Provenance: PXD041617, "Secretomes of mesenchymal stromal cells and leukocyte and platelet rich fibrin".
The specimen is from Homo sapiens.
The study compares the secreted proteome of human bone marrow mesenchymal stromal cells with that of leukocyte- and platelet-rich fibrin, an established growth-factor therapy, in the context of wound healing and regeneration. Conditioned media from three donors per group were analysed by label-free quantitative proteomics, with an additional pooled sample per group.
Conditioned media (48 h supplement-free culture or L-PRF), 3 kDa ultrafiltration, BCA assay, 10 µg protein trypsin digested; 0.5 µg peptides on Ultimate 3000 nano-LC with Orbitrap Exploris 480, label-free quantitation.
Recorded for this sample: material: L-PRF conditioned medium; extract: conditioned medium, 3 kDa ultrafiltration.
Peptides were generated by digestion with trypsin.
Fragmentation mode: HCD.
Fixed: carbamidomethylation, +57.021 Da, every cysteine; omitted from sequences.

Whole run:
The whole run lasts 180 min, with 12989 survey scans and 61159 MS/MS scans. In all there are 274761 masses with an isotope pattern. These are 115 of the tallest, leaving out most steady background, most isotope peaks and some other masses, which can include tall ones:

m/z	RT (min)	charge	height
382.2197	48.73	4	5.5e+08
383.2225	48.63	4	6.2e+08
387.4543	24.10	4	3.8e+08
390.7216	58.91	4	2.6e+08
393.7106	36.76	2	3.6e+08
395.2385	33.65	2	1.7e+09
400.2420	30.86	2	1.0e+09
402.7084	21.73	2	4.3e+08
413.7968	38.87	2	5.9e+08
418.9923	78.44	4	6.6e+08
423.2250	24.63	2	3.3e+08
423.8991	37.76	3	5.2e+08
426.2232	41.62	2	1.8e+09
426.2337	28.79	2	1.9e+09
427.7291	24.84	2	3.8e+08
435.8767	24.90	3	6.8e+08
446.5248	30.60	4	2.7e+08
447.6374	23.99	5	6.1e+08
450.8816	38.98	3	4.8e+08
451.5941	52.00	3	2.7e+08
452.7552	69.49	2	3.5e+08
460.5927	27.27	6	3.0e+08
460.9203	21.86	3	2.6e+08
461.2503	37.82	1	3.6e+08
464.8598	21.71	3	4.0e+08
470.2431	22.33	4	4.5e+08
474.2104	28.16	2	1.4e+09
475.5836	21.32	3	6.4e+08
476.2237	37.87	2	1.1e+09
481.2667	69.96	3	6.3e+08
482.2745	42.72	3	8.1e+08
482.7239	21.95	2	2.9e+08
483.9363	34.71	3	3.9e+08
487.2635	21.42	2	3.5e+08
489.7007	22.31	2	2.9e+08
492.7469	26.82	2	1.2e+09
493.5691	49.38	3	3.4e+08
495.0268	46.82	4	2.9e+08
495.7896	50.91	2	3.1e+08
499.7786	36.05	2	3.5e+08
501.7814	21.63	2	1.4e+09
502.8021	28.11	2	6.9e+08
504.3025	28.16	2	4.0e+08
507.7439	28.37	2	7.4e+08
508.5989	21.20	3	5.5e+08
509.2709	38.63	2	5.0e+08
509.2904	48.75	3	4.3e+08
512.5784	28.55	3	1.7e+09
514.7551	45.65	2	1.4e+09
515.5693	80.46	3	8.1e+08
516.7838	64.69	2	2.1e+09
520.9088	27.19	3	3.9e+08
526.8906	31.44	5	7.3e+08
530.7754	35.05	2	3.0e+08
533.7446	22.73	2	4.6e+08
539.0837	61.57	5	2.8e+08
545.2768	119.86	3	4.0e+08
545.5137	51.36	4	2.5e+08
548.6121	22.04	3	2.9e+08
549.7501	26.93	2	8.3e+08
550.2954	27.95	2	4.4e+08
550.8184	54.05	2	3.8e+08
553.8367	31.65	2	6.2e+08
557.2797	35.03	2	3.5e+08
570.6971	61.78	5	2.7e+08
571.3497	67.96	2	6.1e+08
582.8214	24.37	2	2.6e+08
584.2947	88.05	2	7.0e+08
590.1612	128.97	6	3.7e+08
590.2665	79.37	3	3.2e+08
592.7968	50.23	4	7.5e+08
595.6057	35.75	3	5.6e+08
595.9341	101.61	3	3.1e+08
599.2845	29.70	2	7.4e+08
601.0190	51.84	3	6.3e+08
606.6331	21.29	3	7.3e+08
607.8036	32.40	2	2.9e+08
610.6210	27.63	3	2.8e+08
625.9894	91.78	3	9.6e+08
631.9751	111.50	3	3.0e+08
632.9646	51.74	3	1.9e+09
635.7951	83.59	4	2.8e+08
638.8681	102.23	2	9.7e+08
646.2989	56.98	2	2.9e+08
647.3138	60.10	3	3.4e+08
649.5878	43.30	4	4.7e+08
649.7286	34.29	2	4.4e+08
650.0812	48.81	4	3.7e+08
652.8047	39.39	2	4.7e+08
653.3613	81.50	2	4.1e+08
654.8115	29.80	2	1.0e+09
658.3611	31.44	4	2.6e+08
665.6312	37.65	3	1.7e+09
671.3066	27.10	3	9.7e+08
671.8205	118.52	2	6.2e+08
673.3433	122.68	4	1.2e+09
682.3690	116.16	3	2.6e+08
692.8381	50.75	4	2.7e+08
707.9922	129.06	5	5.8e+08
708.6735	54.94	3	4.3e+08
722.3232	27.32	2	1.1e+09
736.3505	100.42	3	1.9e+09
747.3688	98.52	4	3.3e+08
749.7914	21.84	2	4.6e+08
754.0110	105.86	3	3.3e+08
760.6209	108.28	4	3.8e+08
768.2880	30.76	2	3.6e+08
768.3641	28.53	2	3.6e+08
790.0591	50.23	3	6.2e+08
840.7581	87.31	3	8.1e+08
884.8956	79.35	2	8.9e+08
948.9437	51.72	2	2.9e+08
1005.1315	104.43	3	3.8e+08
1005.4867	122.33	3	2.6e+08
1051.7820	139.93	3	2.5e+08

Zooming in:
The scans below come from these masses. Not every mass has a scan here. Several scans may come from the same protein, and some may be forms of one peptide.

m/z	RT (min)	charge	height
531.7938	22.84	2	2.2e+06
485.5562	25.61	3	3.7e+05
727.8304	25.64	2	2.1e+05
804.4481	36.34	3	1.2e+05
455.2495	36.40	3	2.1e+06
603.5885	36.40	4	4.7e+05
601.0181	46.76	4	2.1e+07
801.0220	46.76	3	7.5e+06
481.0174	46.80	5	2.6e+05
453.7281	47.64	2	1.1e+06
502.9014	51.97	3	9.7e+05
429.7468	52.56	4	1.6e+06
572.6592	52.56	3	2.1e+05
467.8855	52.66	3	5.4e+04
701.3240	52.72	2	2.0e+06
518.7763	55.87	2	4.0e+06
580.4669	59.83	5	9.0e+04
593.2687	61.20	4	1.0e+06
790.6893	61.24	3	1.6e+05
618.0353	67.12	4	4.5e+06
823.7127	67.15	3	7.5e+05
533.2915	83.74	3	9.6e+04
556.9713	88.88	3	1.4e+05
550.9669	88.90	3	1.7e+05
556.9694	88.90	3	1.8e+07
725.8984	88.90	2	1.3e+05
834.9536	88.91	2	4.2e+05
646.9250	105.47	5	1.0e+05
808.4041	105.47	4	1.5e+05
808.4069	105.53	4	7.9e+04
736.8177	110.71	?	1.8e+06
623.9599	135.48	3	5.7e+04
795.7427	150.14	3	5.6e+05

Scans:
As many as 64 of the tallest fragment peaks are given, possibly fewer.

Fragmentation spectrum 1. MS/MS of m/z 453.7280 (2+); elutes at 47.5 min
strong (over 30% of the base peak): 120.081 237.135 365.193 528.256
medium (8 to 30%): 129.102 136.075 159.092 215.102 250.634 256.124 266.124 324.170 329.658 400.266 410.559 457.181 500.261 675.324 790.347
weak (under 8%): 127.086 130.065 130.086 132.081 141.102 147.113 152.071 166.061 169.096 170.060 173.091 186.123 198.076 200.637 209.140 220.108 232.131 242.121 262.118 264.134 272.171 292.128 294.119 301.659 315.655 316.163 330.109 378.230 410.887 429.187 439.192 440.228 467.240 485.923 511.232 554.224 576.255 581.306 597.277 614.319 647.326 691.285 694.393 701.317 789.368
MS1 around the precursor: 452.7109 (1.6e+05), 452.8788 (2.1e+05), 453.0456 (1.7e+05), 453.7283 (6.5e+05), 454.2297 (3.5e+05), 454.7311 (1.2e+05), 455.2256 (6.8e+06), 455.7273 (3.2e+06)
Ion assignments: 120.081: imm. F, 136.075: imm. Y, 209.140: a2, 215.102: y2-NH3, 232.131: y2, 237.135: b2, 262.118: int(FN), 264.134: int(QY-CO), 266.124: int(HQ), 292.128: int(QY), 365.193: b3, 429.187: int(HQY), 500.261: a4, 511.232: b4-NH3, 528.256: b4, 576.255: int(HQYF), 647.326: a5, 675.324: b5, 789.368: b6, 790.347: y6-NH3
First choice: VHQYFNV
Confidence: 90%

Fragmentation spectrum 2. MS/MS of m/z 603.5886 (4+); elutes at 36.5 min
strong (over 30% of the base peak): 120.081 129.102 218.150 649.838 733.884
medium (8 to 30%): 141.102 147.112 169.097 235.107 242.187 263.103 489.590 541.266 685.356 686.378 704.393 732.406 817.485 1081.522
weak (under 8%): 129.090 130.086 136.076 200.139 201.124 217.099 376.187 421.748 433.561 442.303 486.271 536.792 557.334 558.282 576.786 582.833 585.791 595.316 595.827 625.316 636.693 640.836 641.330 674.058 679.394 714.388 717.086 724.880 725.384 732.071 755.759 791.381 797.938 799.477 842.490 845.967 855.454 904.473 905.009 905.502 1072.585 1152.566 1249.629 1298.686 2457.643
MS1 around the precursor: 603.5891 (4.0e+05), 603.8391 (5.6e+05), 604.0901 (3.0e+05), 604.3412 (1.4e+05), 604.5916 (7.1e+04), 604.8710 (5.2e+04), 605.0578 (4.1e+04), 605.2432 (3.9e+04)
Ion assignments: 120.081: imm. F, 129.102: y1-H2O, 130.086: y1-NH3, 141.102: int(PA-CO), 147.112: y1, 169.097: int(PA), 200.139: y2-H2O, 201.124: y2-NH3, 218.150: y2, 235.107: a2, 242.187: int(LK), 263.103: b2, 376.187: b3, 421.748: y7++, 433.561: y11+++, 442.303: int(LKVT), 486.271: y8++, 489.590: y13+++, 536.792: y9++, 541.266: y5-NH3, 557.334: b10++, 558.282: y5, 636.693: y17+++, 640.836: y11-H2O++, 641.330: y11-NH3++, 649.838: y11++, 679.394: y18+++, 685.356: y12++, 686.378: b6-H2O, 704.393: b6, 714.388: y6, 717.086: y19+++, 724.880: y13-H2O++, 725.384: y13-NH3++, 732.071: b19+++, 732.406: b19+++ M+1, 733.884: y13++, 755.759: b20+++, 797.938: y14++, 799.477: b7-H2O, 817.485: b7, 842.490: y7, 845.967: y15-NH3++, 905.009: y16++, 1072.585: y9, 1298.686: y11
First choice: FDLKVTIKPAPETEKRPQDAK
Confidence: 99%

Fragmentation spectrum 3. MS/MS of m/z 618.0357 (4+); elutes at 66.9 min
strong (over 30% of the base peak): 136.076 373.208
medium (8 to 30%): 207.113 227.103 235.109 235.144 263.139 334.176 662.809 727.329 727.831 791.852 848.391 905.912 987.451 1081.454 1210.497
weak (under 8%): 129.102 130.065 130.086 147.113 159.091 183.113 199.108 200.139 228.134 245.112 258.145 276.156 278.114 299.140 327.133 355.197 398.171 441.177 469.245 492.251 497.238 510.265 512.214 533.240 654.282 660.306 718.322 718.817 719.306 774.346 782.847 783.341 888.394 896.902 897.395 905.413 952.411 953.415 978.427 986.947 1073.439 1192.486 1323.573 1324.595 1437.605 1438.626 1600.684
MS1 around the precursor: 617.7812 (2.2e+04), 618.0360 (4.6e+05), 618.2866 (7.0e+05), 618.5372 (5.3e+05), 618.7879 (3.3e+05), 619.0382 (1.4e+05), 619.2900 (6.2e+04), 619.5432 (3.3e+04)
Ion assignments: 129.102: y1-H2O, 130.086: y1-NH3, 136.076: imm. Y, 147.113: y1, 199.108: int(PE-CO), 200.139: int(NL-CO), 207.113: int(YA-CO), 227.103: int(PE), 228.134: int(NL), 235.109: int(YA), 235.144: a2, 258.145: y2-H2O, 263.139: b2, 276.156: y2, 278.114: int(YN), 299.140: int(YY-CO), 327.133: int(YY), 334.176: b3, 355.197: y3-H2O, 373.208: y3, 398.171: int(YAY), 441.177: int(YYN), 469.245: a4, 497.238: b4, 510.265: y4, 512.214: int(AYYN), 660.306: b5, 662.809: y10++, 718.322: y11-H2O++, 718.817: y11-NH3++, 727.329: y11++, 727.831: y11++ M+1, 774.346: b6, 782.847: y12-H2O++, 783.341: y12-NH3++, 791.852: y12++, 848.391: y13++, 896.902: y14-NH3++, 905.413: y14++, 905.912: y14++ M+1, 978.427: y15-NH3++, 986.947: y15++, 987.451: y15++ M+1
First choice: VYAYYNLEESCTRFYHPEK
Confidence: 99%

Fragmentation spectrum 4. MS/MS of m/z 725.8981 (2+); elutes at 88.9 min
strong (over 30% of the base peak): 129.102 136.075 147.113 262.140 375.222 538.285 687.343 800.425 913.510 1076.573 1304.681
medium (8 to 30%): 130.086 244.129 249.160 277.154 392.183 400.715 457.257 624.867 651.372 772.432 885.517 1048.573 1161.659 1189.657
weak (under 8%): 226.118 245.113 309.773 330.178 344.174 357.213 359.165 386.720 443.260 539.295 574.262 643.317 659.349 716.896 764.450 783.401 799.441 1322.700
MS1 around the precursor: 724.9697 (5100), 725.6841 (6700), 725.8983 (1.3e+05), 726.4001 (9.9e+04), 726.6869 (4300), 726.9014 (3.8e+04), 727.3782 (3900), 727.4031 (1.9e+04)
Ion assignments: 129.102: y1-H2O, 130.086: y1-NH3, 136.075: imm. Y, 147.113: y1, 244.129: y2-H2O, 245.113: y2-NH3, 249.160: int(IY-CO), 262.140: y2, 277.154: int(IY), 344.174: b6++, 357.213: y3-H2O, 359.165: b3, 375.222: y3, 392.183: int(YLD), 400.715: b7++, 457.257: b8++, 538.285: y4, 574.262: b5, 624.867: y10++, 651.372: y5, 659.349: a6, 687.343: b6, 716.896: prec-H2O++, 764.450: y6, 772.432: a7, 783.401: b7-NH3, 800.425: b7, 885.517: a8, 913.510: b8, 1048.573: a9, 1076.573: b9, 1161.659: a10, 1189.657: b10, 1304.681: b11
First choice: SDRNTLIIYLDK
Confidence: 99%

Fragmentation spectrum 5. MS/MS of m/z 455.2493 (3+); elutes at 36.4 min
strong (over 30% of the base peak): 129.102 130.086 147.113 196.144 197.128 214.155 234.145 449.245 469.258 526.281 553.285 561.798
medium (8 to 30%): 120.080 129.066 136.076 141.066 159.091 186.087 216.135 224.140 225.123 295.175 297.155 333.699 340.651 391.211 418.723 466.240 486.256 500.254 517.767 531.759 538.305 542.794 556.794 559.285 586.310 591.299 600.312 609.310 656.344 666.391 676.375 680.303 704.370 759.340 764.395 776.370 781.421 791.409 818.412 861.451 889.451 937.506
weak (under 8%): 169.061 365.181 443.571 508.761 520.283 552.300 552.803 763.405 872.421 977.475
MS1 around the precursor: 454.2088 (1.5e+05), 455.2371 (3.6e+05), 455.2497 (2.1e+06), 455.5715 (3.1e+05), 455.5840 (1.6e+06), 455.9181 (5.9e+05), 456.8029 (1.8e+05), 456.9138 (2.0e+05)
Ion assignments: 129.102: y1-H2O, 130.086: y1-NH3, 136.076: imm. Y, 147.113: y1, 186.087: int(AN), 214.155: a2, 216.135: y2-H2O, 224.140: b2-H2O, 225.123: b2-NH3, 234.145: y2, 295.175: b3-H2O, 333.699: y5++, 391.211: y6++, 418.723: b8-H2O++, 449.245: prec-H2O+++, 466.240: b5-H2O, 469.258: y8++, 500.254: b9-H2O++, 517.767: y9-NH3++, 520.283: int(RYIS), 526.281: y9++, 553.285: y10-NH3++, 556.794: b10-H2O++, 561.798: y10++, 600.312: b11-H2O++, 609.310: b11++, 666.391: y5, 763.405: y6-H2O, 764.395: y6-NH3, 781.421: y6, 937.506: y8
First choice: QLANGVDRYISK
Confidence: 99%

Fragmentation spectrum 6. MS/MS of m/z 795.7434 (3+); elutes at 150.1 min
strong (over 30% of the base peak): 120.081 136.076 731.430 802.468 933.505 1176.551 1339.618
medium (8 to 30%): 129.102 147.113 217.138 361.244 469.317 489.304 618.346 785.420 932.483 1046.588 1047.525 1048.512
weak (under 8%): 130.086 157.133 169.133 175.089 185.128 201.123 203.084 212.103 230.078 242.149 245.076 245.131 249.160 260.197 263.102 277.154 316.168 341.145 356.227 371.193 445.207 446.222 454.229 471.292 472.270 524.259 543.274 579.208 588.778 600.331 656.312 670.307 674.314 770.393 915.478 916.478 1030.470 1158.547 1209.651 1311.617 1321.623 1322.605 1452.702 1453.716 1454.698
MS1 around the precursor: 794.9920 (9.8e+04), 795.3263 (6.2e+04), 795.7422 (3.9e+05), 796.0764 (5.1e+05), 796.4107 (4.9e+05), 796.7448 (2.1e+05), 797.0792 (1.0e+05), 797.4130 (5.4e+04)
Ion assignments: 120.081: imm. F, 129.102: y1-H2O, 130.086: y1-NH3, 136.076: imm. Y, 147.113: y1, 157.133: int(AI-CO), 175.089: int(MA-CO), 185.128: int(AI), 201.123: int(LS), 203.084: int(MA), 217.138: int(IM-CO), 230.078: int(ND), 242.149: int(QL), 245.076: int(DE), 245.131: int(IM), 249.160: int(YI-CO), 260.197: y2, 263.102: int(DF), 277.154: int(YI), 316.168: int(IMA), 356.227: b3, 361.244: y3, 371.193: int(IEQ), 469.317: b4, 471.292: y4-H2O, 472.270: y4-NH3, 489.304: y4, 524.259: b9++, 588.778: b10++, 600.331: y5-H2O, 618.346: y5, 670.307: b11++, 731.430: y6, 785.420: b7, 802.468: y7, 916.478: y8-NH3, 932.483: b8, 933.505: y8, 1046.588: y9, 1158.547: b10-H2O, 1176.551: b10, 1209.651: y10, 1311.617: a11, 1322.605: b11-NH3, 1339.618: b11, 1452.702: b12, 1453.716: y12
First choice: KVQLSNDFDEYIMAIEQTIK
Confidence: 90%

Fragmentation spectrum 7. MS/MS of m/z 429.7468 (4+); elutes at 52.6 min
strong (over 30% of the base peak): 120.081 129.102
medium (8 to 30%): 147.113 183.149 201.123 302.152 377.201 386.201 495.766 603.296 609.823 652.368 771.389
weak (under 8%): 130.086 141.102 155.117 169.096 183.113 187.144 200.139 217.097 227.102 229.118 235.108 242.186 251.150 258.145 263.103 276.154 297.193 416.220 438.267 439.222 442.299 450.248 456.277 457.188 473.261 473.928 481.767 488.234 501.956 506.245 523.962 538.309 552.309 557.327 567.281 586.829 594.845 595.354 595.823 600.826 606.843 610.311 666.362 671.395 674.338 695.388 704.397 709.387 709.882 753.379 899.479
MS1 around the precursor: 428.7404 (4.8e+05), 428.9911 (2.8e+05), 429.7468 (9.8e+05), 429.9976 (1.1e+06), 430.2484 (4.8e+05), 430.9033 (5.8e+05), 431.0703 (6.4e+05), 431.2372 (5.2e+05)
Relative to scan 2, this peptide measures about 695.37 Da lighter. The peaks in common include scan 2's b2, b6, b10++ and y1. Shifted by that mass, divided by the ion's charge: scan 2's b20+++ to 523.962 (b14+++ here), y11++ to 302.152 (y5++ here), y13++ to 386.201 (y7++ here), y14++ to 450.248 (y8++ here).
Ion assignments: 120.081: imm. F, 129.102: y1-H2O, 130.086: y1-NH3, 141.102: int(PA-CO), 147.113: y1, 169.096: int(PA), 183.113: int(VT-H2O), 201.123: int(VT), 227.102: int(PE), 229.118: int(DL), 235.108: a2, 242.186: int(LK), 258.145: y2-H2O, 263.103: b2, 276.154: y2, 297.193: int(KPA), 302.152: y5++, 377.201: y3, 386.201: y7++, 442.299: int(LKVT), 450.248: y8++, 488.234: y4-H2O, 506.245: y4, 523.962: b14+++, 557.327: b10++, 603.296: y5, 606.843: y11++, 674.338: y6, 704.397: b6, 753.379: y7-H2O, 771.389: y7, 899.479: y8
First choice: FDLKVTIKPAPETEK
Confidence: 99%

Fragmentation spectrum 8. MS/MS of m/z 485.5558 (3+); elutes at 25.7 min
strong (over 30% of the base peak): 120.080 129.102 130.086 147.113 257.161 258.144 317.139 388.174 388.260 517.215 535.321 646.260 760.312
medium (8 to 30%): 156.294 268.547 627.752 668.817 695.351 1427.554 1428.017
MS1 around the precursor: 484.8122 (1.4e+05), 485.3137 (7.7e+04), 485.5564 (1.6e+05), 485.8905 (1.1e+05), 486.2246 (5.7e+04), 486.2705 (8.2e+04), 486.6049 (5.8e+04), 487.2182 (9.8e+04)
Ion assignments: 120.080: imm. F, 129.102: y1-H2O, 130.086: y1-NH3, 147.113: y1, 257.161: y2-H2O, 258.144: y2-NH3, 317.139: b2, 388.174: b3, 388.260: y3, 517.215: b4, 535.321: y4, 646.260: b5, 695.351: y5, 760.312: b6
First choice: RCAEENCFIQK
Confidence: 99%

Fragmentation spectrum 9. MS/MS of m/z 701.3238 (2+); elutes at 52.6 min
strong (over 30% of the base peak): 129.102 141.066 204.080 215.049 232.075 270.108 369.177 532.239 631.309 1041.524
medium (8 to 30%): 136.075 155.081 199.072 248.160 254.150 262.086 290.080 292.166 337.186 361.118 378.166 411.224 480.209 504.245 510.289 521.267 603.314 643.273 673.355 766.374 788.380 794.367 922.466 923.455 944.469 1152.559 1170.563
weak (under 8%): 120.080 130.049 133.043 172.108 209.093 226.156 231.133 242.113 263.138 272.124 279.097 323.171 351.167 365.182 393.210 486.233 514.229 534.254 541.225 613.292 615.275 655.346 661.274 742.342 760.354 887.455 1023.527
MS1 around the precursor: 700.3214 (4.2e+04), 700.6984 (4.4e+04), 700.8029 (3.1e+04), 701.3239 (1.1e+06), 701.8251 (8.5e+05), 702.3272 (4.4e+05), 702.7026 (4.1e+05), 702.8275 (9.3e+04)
Ion assignments: 133.043: imm. C(cam), 136.075: imm. Y, 204.080: a2, 231.133: y2-NH3, 232.075: b2, 248.160: y2, 254.150: int(PGV), 272.124: int(GVD), 361.118: b3, 369.177: int(PGVD), 378.166: int(VDY), 393.210: y3-H2O, 411.224: y3, 510.289: y4, 521.267: y9++, 532.239: int(PGVDY), 541.225: int(DYVY), 631.309: int(PGVDYV), 655.346: y5-H2O, 673.355: y5, 788.380: y6, 887.455: y7, 944.469: y8, 1023.527: y9-H2O, 1041.524: y9, 1152.559: y10-H2O, 1170.563: y10
First choice: ACEPGVDYVYKT
Confidence: 99%

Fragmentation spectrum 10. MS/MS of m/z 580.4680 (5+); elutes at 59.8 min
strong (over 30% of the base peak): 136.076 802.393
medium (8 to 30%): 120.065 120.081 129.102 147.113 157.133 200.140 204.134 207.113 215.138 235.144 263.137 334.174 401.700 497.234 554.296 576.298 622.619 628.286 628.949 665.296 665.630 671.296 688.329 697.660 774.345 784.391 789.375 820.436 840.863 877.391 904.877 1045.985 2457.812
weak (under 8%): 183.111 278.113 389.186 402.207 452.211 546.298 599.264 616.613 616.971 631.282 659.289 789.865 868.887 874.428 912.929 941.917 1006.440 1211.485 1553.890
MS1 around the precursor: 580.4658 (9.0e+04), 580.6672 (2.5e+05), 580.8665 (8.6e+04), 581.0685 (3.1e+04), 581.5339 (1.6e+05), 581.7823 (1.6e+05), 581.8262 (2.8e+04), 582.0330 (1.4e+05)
Relative to scan 3, the neutral mass is about 429.19 Da heavier. Recurring here: that scan's b2, b3, b4, b6 and y1. Shifted by that mass, divided by the ion's charge: that scan's y3 to 802.393 (y7 here), y10++ to 877.391 (y14++ here), y11++ to 941.917 (y15++ here), y12++ to 1006.440 (y16++ here).
Ion assignments: 120.081: imm. F, 129.102: y1-H2O, 136.076: imm. Y, 147.113: y1, 204.134: y2, 235.144: a2, 263.137: b2, 278.113: int(YN), 334.174: b3, 401.700: y7++, 497.234: b4, 576.298: y5, 599.264: int(PEKED), 628.286: y15+++, 671.296: y16+++, 774.345: b6, 784.391: y7-H2O, 802.393: y7, 868.887: y14-NH3++, 877.391: y14++, 941.917: y15++, 1006.440: y16++
First choice: VYAYYNLEESCTRFYHPEKEDGK
Confidence: 99%

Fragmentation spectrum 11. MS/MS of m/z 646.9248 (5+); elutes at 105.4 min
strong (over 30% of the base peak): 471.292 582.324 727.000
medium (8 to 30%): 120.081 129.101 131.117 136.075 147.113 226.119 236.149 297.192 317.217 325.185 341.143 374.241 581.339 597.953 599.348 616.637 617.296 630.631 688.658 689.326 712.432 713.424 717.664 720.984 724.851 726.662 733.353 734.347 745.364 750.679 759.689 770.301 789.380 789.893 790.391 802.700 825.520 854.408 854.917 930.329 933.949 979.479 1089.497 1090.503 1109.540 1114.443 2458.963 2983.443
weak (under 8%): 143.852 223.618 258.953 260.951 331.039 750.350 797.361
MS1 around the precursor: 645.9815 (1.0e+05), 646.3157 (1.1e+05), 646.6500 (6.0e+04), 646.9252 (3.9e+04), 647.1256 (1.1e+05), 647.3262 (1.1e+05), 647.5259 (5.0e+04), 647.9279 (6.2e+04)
Ion assignments: 120.081: imm. F, 129.101: y1-H2O, 136.075: imm. Y, 147.113: y1, 226.119: int(QP), 236.149: y5++, 317.217: y3, 325.185: int(PGAV), 374.241: y4, 471.292: y5, 582.324: y6-NH3, 599.348: y6, 688.658: b17+++, 712.432: y7, 726.662: b18+++, 727.000: b18+++ M+1, 759.689: b19+++, 770.301: b7, 802.700: b20+++, 825.520: y8, 930.329: b8, 1089.497: b18++, 1114.443: b10
First choice: VSHSEDDCLAFKVHQYFNVELIQPGAVK
Confidence: 90%

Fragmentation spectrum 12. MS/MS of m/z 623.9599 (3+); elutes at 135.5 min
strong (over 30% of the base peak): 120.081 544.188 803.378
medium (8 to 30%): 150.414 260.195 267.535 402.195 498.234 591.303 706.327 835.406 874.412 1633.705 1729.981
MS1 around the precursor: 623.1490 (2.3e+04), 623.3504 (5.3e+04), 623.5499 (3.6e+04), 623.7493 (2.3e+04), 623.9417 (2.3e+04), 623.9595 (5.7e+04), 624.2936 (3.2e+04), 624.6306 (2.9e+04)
Ion assignments: 120.081: imm. F, 260.195: y2, 402.195: y7++, 544.188: int(PDTDD), 591.303: y5, 706.327: y6, 803.378: y7, 874.412: y8
First choice: LDISMMTGFAPDTDDLK
Confidence: 90%

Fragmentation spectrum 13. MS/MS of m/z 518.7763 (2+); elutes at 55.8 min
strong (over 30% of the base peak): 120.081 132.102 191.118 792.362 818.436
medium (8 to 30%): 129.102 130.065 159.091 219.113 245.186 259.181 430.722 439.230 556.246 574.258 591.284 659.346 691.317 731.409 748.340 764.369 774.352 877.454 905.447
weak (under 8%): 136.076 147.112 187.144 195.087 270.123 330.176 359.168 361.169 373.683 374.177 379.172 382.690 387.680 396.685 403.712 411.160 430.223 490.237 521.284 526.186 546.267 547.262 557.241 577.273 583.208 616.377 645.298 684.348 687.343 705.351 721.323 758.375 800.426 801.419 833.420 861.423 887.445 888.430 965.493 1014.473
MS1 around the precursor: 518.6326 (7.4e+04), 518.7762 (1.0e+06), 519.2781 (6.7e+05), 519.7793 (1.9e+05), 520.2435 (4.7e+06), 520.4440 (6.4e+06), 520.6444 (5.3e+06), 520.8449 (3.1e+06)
Ion assignments: 120.081: imm. F, 132.102: y1, 191.118: a2, 219.113: b2, 245.186: y2, 359.168: int(SDR), 387.680: b7-H2O++, 396.685: b7++, 577.273: b5, 616.377: y5, 691.317: b6, 731.409: y6, 764.369: a7, 774.352: b7-H2O, 792.362: b7, 800.426: y7-H2O, 818.436: y7, 877.454: a8, 905.447: b8
First choice: AFSDRNTLI
Confidence: 99%

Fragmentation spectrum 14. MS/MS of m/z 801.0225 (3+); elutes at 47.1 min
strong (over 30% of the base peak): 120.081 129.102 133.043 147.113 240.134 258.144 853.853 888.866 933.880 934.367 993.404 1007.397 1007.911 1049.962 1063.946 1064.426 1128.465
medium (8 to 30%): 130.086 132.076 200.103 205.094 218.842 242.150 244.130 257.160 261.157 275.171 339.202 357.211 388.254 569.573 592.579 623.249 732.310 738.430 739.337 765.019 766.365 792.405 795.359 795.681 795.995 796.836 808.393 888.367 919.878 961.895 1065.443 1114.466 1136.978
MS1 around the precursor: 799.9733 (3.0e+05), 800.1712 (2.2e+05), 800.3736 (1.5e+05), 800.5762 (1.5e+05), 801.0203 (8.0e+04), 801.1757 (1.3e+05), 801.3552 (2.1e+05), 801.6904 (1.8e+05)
Ion assignments: 120.081: imm. F, 129.102: y1-H2O, 130.086: y1-NH3, 133.043: imm. C(cam), 147.113: y1, 257.160: y2-H2O, 258.144: y2-NH3, 275.171: y2, 388.254: y3, 732.310: b11++, 796.836: b12++, 853.853: b13++, 933.880: b14++, 1007.397: b15++, 1063.946: b16++
First choice: LCRDELCRCAEENCFIQK
Confidence: 90%

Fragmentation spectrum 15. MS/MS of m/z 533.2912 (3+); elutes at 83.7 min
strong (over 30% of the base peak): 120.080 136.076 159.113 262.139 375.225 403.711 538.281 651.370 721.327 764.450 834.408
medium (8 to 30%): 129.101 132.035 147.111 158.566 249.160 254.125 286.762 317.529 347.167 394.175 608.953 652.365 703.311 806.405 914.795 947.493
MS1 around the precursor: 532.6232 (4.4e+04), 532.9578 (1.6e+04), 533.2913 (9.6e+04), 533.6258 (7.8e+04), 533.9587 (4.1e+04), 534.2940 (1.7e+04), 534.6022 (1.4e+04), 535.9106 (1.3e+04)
Compared with scan 4, this peptide measures about 147.07 Da heavier. Shared peaks include scan 4's y1, y2, y3, y4, y5 and y6. Shifted by that mass: that scan's b5 to 721.327 (b6 here), b6 to 834.408 (b7 here), b7 to 947.493 (b8 here).
Ion assignments: 120.080: imm. F, 129.101: y1-H2O, 136.076: imm. Y, 147.111: y1, 262.139: y2, 375.225: y3, 538.281: y4, 651.370: y5, 703.311: b6-H2O, 721.327: b6, 764.450: y6, 834.408: b7, 947.493: b8
First choice: FSDRNTLIIYLDK
Confidence: 99%

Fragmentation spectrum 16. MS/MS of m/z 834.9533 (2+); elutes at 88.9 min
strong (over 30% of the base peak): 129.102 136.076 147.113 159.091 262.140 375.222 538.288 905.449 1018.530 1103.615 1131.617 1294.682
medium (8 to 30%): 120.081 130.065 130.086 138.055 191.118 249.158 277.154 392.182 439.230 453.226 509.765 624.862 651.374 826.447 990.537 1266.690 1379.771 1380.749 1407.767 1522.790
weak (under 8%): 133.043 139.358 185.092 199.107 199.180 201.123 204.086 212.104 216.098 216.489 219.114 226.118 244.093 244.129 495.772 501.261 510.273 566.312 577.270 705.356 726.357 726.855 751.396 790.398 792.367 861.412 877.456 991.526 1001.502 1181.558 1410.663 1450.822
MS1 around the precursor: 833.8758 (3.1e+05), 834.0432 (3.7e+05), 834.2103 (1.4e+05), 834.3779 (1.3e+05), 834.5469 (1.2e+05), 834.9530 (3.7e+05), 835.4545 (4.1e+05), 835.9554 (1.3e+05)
Relative to scan 15, the neutral mass is about 71.04 Da heavier. The peaks in common include that scan's y1, y2, y3, y4 and y5. Shifted by that mass: scan 15's b6 to 792.367 (b7 here), b7 to 905.449 (b8 here), b8 to 1018.530 (b9 here).
Ion assignments: 120.081: imm. F, 129.102: y1-H2O, 130.086: y1-NH3, 136.076: imm. Y, 147.113: y1, 191.118: a2, 216.098: int(NT), 219.114: b2, 244.129: y2-H2O, 249.158: int(IY-CO), 262.140: y2, 277.154: int(IY), 375.222: y3, 392.182: int(YLD), 453.226: b8++, 501.261: b9-NH3++, 509.765: b9++, 538.288: y4, 566.312: b10++, 577.270: b5, 624.862: y10++, 651.374: y5, 792.367: b7, 826.447: prec-NH3++, 877.456: a8, 905.449: b8, 990.537: a9, 1001.502: b9-NH3, 1018.530: b9, 1103.615: a10, 1131.617: b10, 1266.690: a11, 1294.682: b11, 1379.771: a12, 1407.767: b12, 1522.790: b13
First choice: AFSDRNTLIIYLDK
Confidence: 99%

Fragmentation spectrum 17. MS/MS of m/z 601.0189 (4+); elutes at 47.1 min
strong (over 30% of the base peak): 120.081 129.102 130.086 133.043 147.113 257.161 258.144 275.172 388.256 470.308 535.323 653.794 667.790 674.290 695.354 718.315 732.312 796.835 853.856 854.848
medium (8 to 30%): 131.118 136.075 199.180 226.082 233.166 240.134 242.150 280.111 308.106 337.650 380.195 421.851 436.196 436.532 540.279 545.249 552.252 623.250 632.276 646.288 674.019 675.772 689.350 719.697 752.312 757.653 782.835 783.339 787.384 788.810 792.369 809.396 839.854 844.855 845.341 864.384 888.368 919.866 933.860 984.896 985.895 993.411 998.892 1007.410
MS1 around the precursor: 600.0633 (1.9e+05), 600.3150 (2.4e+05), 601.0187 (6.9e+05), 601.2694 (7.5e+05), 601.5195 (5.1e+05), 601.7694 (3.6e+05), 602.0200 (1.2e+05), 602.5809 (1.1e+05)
Same neutral mass as scan 14, in a different charge state and at about the same time. Recurring here: scan 14's b11++, b12++, b13++, b14++, b15++, y1, y2 and y3.
Ion assignments: 120.081: imm. F, 129.102: y1-H2O, 130.086: y1-NH3, 133.043: imm. C(cam), 147.113: y1, 242.150: int(IQ), 257.161: y2-H2O, 258.144: y2-NH3, 275.172: y2, 280.111: int(CF-CO), 308.106: int(CF), 337.650: b5++, 388.256: y3, 421.851: b9+++, 535.323: y4, 545.249: b4, 552.252: b8++, 632.276: b9++, 667.790: b10++, 674.290: b5, 695.354: y5, 732.312: b11++, 752.312: b17+++, 787.384: b6, 792.369: y6-NH3, 796.835: b12++, 809.396: y6, 844.855: b13-H2O++, 845.341: b13-NH3++, 853.856: b13++, 864.384: y13++, 933.860: b14++, 998.892: b15-NH3++, 1007.410: b15++
First choice: LCRDELCRCAEENCFIQK
Confidence: 99%

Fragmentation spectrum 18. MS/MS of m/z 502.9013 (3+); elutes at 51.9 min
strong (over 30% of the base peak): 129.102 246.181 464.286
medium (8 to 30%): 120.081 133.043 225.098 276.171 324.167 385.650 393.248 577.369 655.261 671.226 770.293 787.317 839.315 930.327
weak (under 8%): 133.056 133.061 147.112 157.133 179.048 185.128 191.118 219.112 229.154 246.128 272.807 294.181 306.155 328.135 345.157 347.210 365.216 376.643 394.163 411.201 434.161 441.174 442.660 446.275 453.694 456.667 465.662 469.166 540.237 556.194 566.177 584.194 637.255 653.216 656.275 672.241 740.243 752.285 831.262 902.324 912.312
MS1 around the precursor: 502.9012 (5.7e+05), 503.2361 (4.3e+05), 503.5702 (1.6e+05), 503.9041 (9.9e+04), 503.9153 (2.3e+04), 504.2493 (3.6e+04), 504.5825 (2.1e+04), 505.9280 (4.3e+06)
Ion assignments: 120.081: imm. F, 133.043: imm. C(cam), 157.133: int(LA-CO), 185.128: int(LA), 191.118: int(AF-CO), 219.112: int(AF), 225.098: int(SH), 229.154: y2-NH3, 246.181: y2, 276.171: int(FK), 306.155: b3-H2O, 324.167: b3, 328.135: b6++, 345.157: int(CLA), 347.210: int(AFK), 376.643: b7-H2O++, 385.650: b7++, 393.248: y3, 411.201: b4, 441.174: int(SHSE), 446.275: y4-H2O, 456.667: b8-H2O++, 464.286: y4, 465.662: b8++, 469.166: int(HSED), 540.237: b5, 577.369: y5, 637.255: b6-H2O, 655.261: b6, 752.285: b7-H2O, 770.293: b7, 902.324: a8, 912.312: b8-H2O, 930.327: b8
First choice: VSHSEDDCLAFKV
Confidence: 99%

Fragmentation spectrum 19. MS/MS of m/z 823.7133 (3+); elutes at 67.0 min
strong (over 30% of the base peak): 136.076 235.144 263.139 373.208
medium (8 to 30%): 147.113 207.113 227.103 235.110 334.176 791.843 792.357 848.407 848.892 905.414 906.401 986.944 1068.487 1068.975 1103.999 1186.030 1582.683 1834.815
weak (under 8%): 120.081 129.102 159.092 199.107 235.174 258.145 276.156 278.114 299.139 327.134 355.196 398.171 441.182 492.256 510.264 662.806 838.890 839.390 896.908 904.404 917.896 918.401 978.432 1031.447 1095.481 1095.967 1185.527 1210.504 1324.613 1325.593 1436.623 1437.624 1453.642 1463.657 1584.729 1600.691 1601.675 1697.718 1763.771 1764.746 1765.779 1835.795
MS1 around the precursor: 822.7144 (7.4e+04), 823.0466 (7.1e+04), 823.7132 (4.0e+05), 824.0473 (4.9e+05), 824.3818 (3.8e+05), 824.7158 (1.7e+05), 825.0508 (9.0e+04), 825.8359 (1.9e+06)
The same neutral mass as scan 3, in a different charge state and at about the same time. Recurring here: that scan's y2, y3, y4, y10++, y12++, y13++, y14++ and y15++.
Ion assignments: 120.081: imm. F, 129.102: y1-H2O, 136.076: imm. Y, 147.113: y1, 199.107: int(PE-CO), 207.113: int(YA-CO), 227.103: int(PE), 235.110: int(YA), 235.144: a2, 258.145: y2-H2O, 263.139: b2, 276.156: y2, 278.114: int(YN), 299.139: int(YY-CO), 327.134: int(YY), 334.176: b3, 355.196: y3-H2O, 373.208: y3, 398.171: int(YAY), 492.256: y4-H2O, 510.264: y4, 662.806: y10++, 791.843: y12++, 839.390: y13-H2O++, 848.407: y13++, 896.908: y14-NH3++, 905.414: y14++, 978.432: y15-NH3++, 986.944: y15++, 1068.487: y16++, 1095.481: y17-NH3++, 1103.999: y17++, 1185.527: y18++, 1186.030: y18++ M+1, 1324.613: y10, 1436.623: y11-NH3, 1453.642: y11, 1582.683: y12
First choice: VYAYYNLEESCTRFYHPEK
Confidence: 99%

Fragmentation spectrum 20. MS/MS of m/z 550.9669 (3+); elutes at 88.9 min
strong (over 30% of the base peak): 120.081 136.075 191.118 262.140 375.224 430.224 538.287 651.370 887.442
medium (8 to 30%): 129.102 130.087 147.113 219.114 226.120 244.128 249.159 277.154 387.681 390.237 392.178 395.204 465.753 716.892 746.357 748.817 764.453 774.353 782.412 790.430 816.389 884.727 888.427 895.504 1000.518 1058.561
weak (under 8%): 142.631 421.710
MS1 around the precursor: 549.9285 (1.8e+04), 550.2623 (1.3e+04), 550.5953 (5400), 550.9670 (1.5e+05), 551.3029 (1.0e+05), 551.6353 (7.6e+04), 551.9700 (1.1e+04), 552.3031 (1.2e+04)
Ion assignments: 120.081: imm. F, 129.102: y1-H2O, 130.087: y1-NH3, 136.075: imm. Y, 147.113: y1, 191.118: a2, 219.114: b2, 244.128: y2-H2O, 249.159: int(IY-CO), 262.140: y2, 277.154: int(IY), 375.224: y3, 387.681: b7++, 390.237: int(IIY), 538.287: y4, 651.370: y5, 716.892: y12++, 746.357: a7, 764.453: y6, 774.353: b7, 790.430: y13++, 887.442: b8, 1000.518: b9
First choice: AFSDRNT(-18.01)LIIYLDK
Confidence: 35%
Not ruled out: AFSD(-18.01)RNTLIIYLDK (prob. 25%); AFS(-18.01)DRNTLIIYLDK (prob. 25%)
The doubt is over which residue is modified.

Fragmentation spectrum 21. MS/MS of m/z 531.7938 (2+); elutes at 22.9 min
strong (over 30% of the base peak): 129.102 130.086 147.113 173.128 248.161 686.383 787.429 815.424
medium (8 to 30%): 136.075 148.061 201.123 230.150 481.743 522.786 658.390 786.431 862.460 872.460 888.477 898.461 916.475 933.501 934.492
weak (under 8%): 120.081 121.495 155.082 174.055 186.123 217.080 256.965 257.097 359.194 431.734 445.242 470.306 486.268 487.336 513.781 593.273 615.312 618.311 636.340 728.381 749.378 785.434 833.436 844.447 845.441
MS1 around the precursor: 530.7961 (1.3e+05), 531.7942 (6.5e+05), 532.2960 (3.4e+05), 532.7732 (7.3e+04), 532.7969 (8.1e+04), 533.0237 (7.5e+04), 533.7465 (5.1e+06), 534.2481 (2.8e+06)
Ion assignments: 129.102: y1-H2O, 130.086: y1-NH3, 147.113: y1, 173.128: a2, 201.123: b2, 217.080: int(SE), 230.150: y2-H2O, 248.161: y2, 359.194: y3-H2O, 431.734: y7++, 470.306: b4, 486.268: int(LRSE), 522.786: prec-H2O++, 593.273: y5, 658.390: a6, 686.383: b6, 749.378: y6, 787.429: a7, 815.424: b7, 844.447: y7-H2O, 845.441: y7-NH3, 862.460: y7, 888.477: a8, 898.461: b8-H2O, 916.475: b8
First choice: SLLRSEETK
Confidence: 99%

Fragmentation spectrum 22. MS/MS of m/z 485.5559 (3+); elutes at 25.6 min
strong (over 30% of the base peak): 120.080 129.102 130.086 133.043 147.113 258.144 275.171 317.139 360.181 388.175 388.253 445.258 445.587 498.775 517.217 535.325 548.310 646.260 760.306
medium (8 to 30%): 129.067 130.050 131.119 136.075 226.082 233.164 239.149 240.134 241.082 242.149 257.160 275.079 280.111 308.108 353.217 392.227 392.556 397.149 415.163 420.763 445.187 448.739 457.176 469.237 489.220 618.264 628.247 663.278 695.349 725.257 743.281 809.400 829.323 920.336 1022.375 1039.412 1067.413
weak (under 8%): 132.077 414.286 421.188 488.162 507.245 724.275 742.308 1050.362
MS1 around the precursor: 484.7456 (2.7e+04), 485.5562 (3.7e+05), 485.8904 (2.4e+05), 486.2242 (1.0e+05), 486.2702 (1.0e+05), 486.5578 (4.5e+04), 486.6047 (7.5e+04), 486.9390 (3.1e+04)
The same precursor as scan 8 and at about the same time. Recurring here: that scan's b3, b4, b5, b6, y1, y3, y4 and y5.
Ion assignments: 120.080: imm. F, 129.102: y1-H2O, 130.086: y1-NH3, 133.043: imm. C(cam), 147.113: y1, 242.149: int(IQ), 257.160: y2-H2O, 258.144: y2-NH3, 275.079: int(NC), 275.171: y2, 280.111: int(CF-CO), 308.108: int(CF), 317.139: b2, 360.181: a3, 388.175: b3, 388.253: y3, 421.188: int(CFI), 489.220: a4, 517.217: b4, 535.325: y4, 618.264: a5, 628.247: b5-H2O, 646.260: b5, 695.349: y5, 743.281: b6-NH3, 760.306: b6, 809.400: y6, 920.336: b7, 1039.412: a8, 1050.362: b8-NH3, 1067.413: b8
First choice: RCAEENCFIQK
Confidence: 99%

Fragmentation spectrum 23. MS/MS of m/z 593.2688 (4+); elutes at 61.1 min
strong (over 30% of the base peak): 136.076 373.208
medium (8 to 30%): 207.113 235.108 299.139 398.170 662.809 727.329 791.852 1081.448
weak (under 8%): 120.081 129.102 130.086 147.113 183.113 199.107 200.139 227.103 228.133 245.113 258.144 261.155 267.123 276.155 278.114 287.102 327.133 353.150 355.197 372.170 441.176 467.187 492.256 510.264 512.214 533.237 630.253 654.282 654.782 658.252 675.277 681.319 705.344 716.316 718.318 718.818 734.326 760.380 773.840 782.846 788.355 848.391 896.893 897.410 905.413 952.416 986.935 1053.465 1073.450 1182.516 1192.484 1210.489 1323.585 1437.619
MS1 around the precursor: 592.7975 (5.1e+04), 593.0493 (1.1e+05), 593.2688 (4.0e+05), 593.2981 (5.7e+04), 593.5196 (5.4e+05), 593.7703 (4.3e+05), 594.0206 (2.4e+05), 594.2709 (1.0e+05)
Against scan 3, the neutral mass is about 99.07 Da lighter. Shared peaks include scan 3's y3, y4, y10++, y11++, y12++, y13++, y14++ and y15++. Shifted by that mass: that scan's b3 to 235.108 (b2 here), b4 to 398.170 (b3 here), b6 to 675.277 (b5 here).
Ion assignments: 120.081: imm. F, 129.102: y1-H2O, 130.086: y1-NH3, 136.076: imm. Y, 147.113: y1, 199.107: int(PE-CO), 200.139: int(NL-CO), 207.113: a2, 227.103: int(PE), 228.133: int(NL), 235.108: b2, 258.144: y2-H2O, 276.155: y2, 278.114: int(YN), 299.139: int(YY-CO), 327.133: int(YY), 355.197: y3-H2O, 373.208: y3, 398.170: b3, 441.176: int(YYN), 492.256: y4-H2O, 510.264: y4, 512.214: int(AYYN), 658.252: b5-NH3, 662.809: y10++, 675.277: b5, 718.318: y11-H2O++, 718.818: y11-NH3++, 727.329: y11++, 782.846: y12-H2O++, 788.355: b6, 791.852: y12++, 848.391: y13++, 896.893: y14-NH3++, 905.413: y14++, 986.935: y15++
First choice: YAYYNLEESCTRFYHPEK
Confidence: 99%

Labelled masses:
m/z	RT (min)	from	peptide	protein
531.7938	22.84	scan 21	SLLRSEETK	C3
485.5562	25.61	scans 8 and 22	RCAEENCFIQK	C3
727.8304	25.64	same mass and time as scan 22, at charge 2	RCAEENCFIQK	C3
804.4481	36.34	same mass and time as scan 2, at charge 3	FDLKVTIKPAPETEKRPQDAK	C3
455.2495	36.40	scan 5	QLANGVDRYISK	C3
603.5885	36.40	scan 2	FDLKVTIKPAPETEKRPQDAK	C3
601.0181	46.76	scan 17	LCRDELCRCAEENCFIQK	C3
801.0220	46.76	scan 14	LCRDELCRCAEENCFIQK	C3
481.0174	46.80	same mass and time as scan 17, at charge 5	LCRDELCRCAEENCFIQK	C3
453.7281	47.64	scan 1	VHQYFNV	C3
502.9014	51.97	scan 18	VSHSEDDCLAFKV	C3
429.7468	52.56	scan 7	FDLKVTIKPAPETEK	C3
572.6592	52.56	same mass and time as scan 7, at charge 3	FDLKVTIKPAPETEK	C3
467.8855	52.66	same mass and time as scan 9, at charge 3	ACEPGVDYVYKT	C3
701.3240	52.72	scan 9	ACEPGVDYVYKT	C3
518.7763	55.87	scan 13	AFSDRNTLI	C3
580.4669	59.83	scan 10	VYAYYNLEESCTRFYHPEKEDGK	C3
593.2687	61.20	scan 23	YAYYNLEESCTRFYHPEK	C3
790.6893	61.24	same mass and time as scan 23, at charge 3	YAYYNLEESCTRFYHPEK	C3
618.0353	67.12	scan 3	VYAYYNLEESCTRFYHPEK	C3
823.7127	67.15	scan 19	VYAYYNLEESCTRFYHPEK	C3
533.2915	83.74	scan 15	FSDRNTLIIYLDK	C3
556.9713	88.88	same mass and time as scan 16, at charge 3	AFSDRNTLIIYLDK	C3
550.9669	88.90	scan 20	AFSDRNT(-18.01)LIIYLDK (site uncertain)	C3
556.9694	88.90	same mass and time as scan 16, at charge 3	AFSDRNTLIIYLDK	C3
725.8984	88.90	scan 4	SDRNTLIIYLDK	C3
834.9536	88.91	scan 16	AFSDRNTLIIYLDK	C3
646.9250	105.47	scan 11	VSHSEDDCLAFKVHQYFNVELIQPGAVK	C3
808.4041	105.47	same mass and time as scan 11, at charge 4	VSHSEDDCLAFKVHQYFNVELIQPGAVK	C3
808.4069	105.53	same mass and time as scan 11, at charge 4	VSHSEDDCLAFKVHQYFNVELIQPGAVK	C3
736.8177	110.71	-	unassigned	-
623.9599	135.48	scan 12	LDISMMTGFAPDTDDLK	C3
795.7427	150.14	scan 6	KVQLSNDFDEYIMAIEQTIK	C3

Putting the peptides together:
- Scans 1, 2, 3, 4, 5, 6, 7, 8, 9, 10, 11, 12, 13, 14, 15, 16, 17, 18, 19, 20, 21, 22 and 23: 19 peptides of Complement C3 (C3, P01024). These scans cover residues 1317-1325, 1361-1381, 1403-1431, 1437-1501, 1505-1522, 1536-1547 and 1551-1570 of its 1663 residues.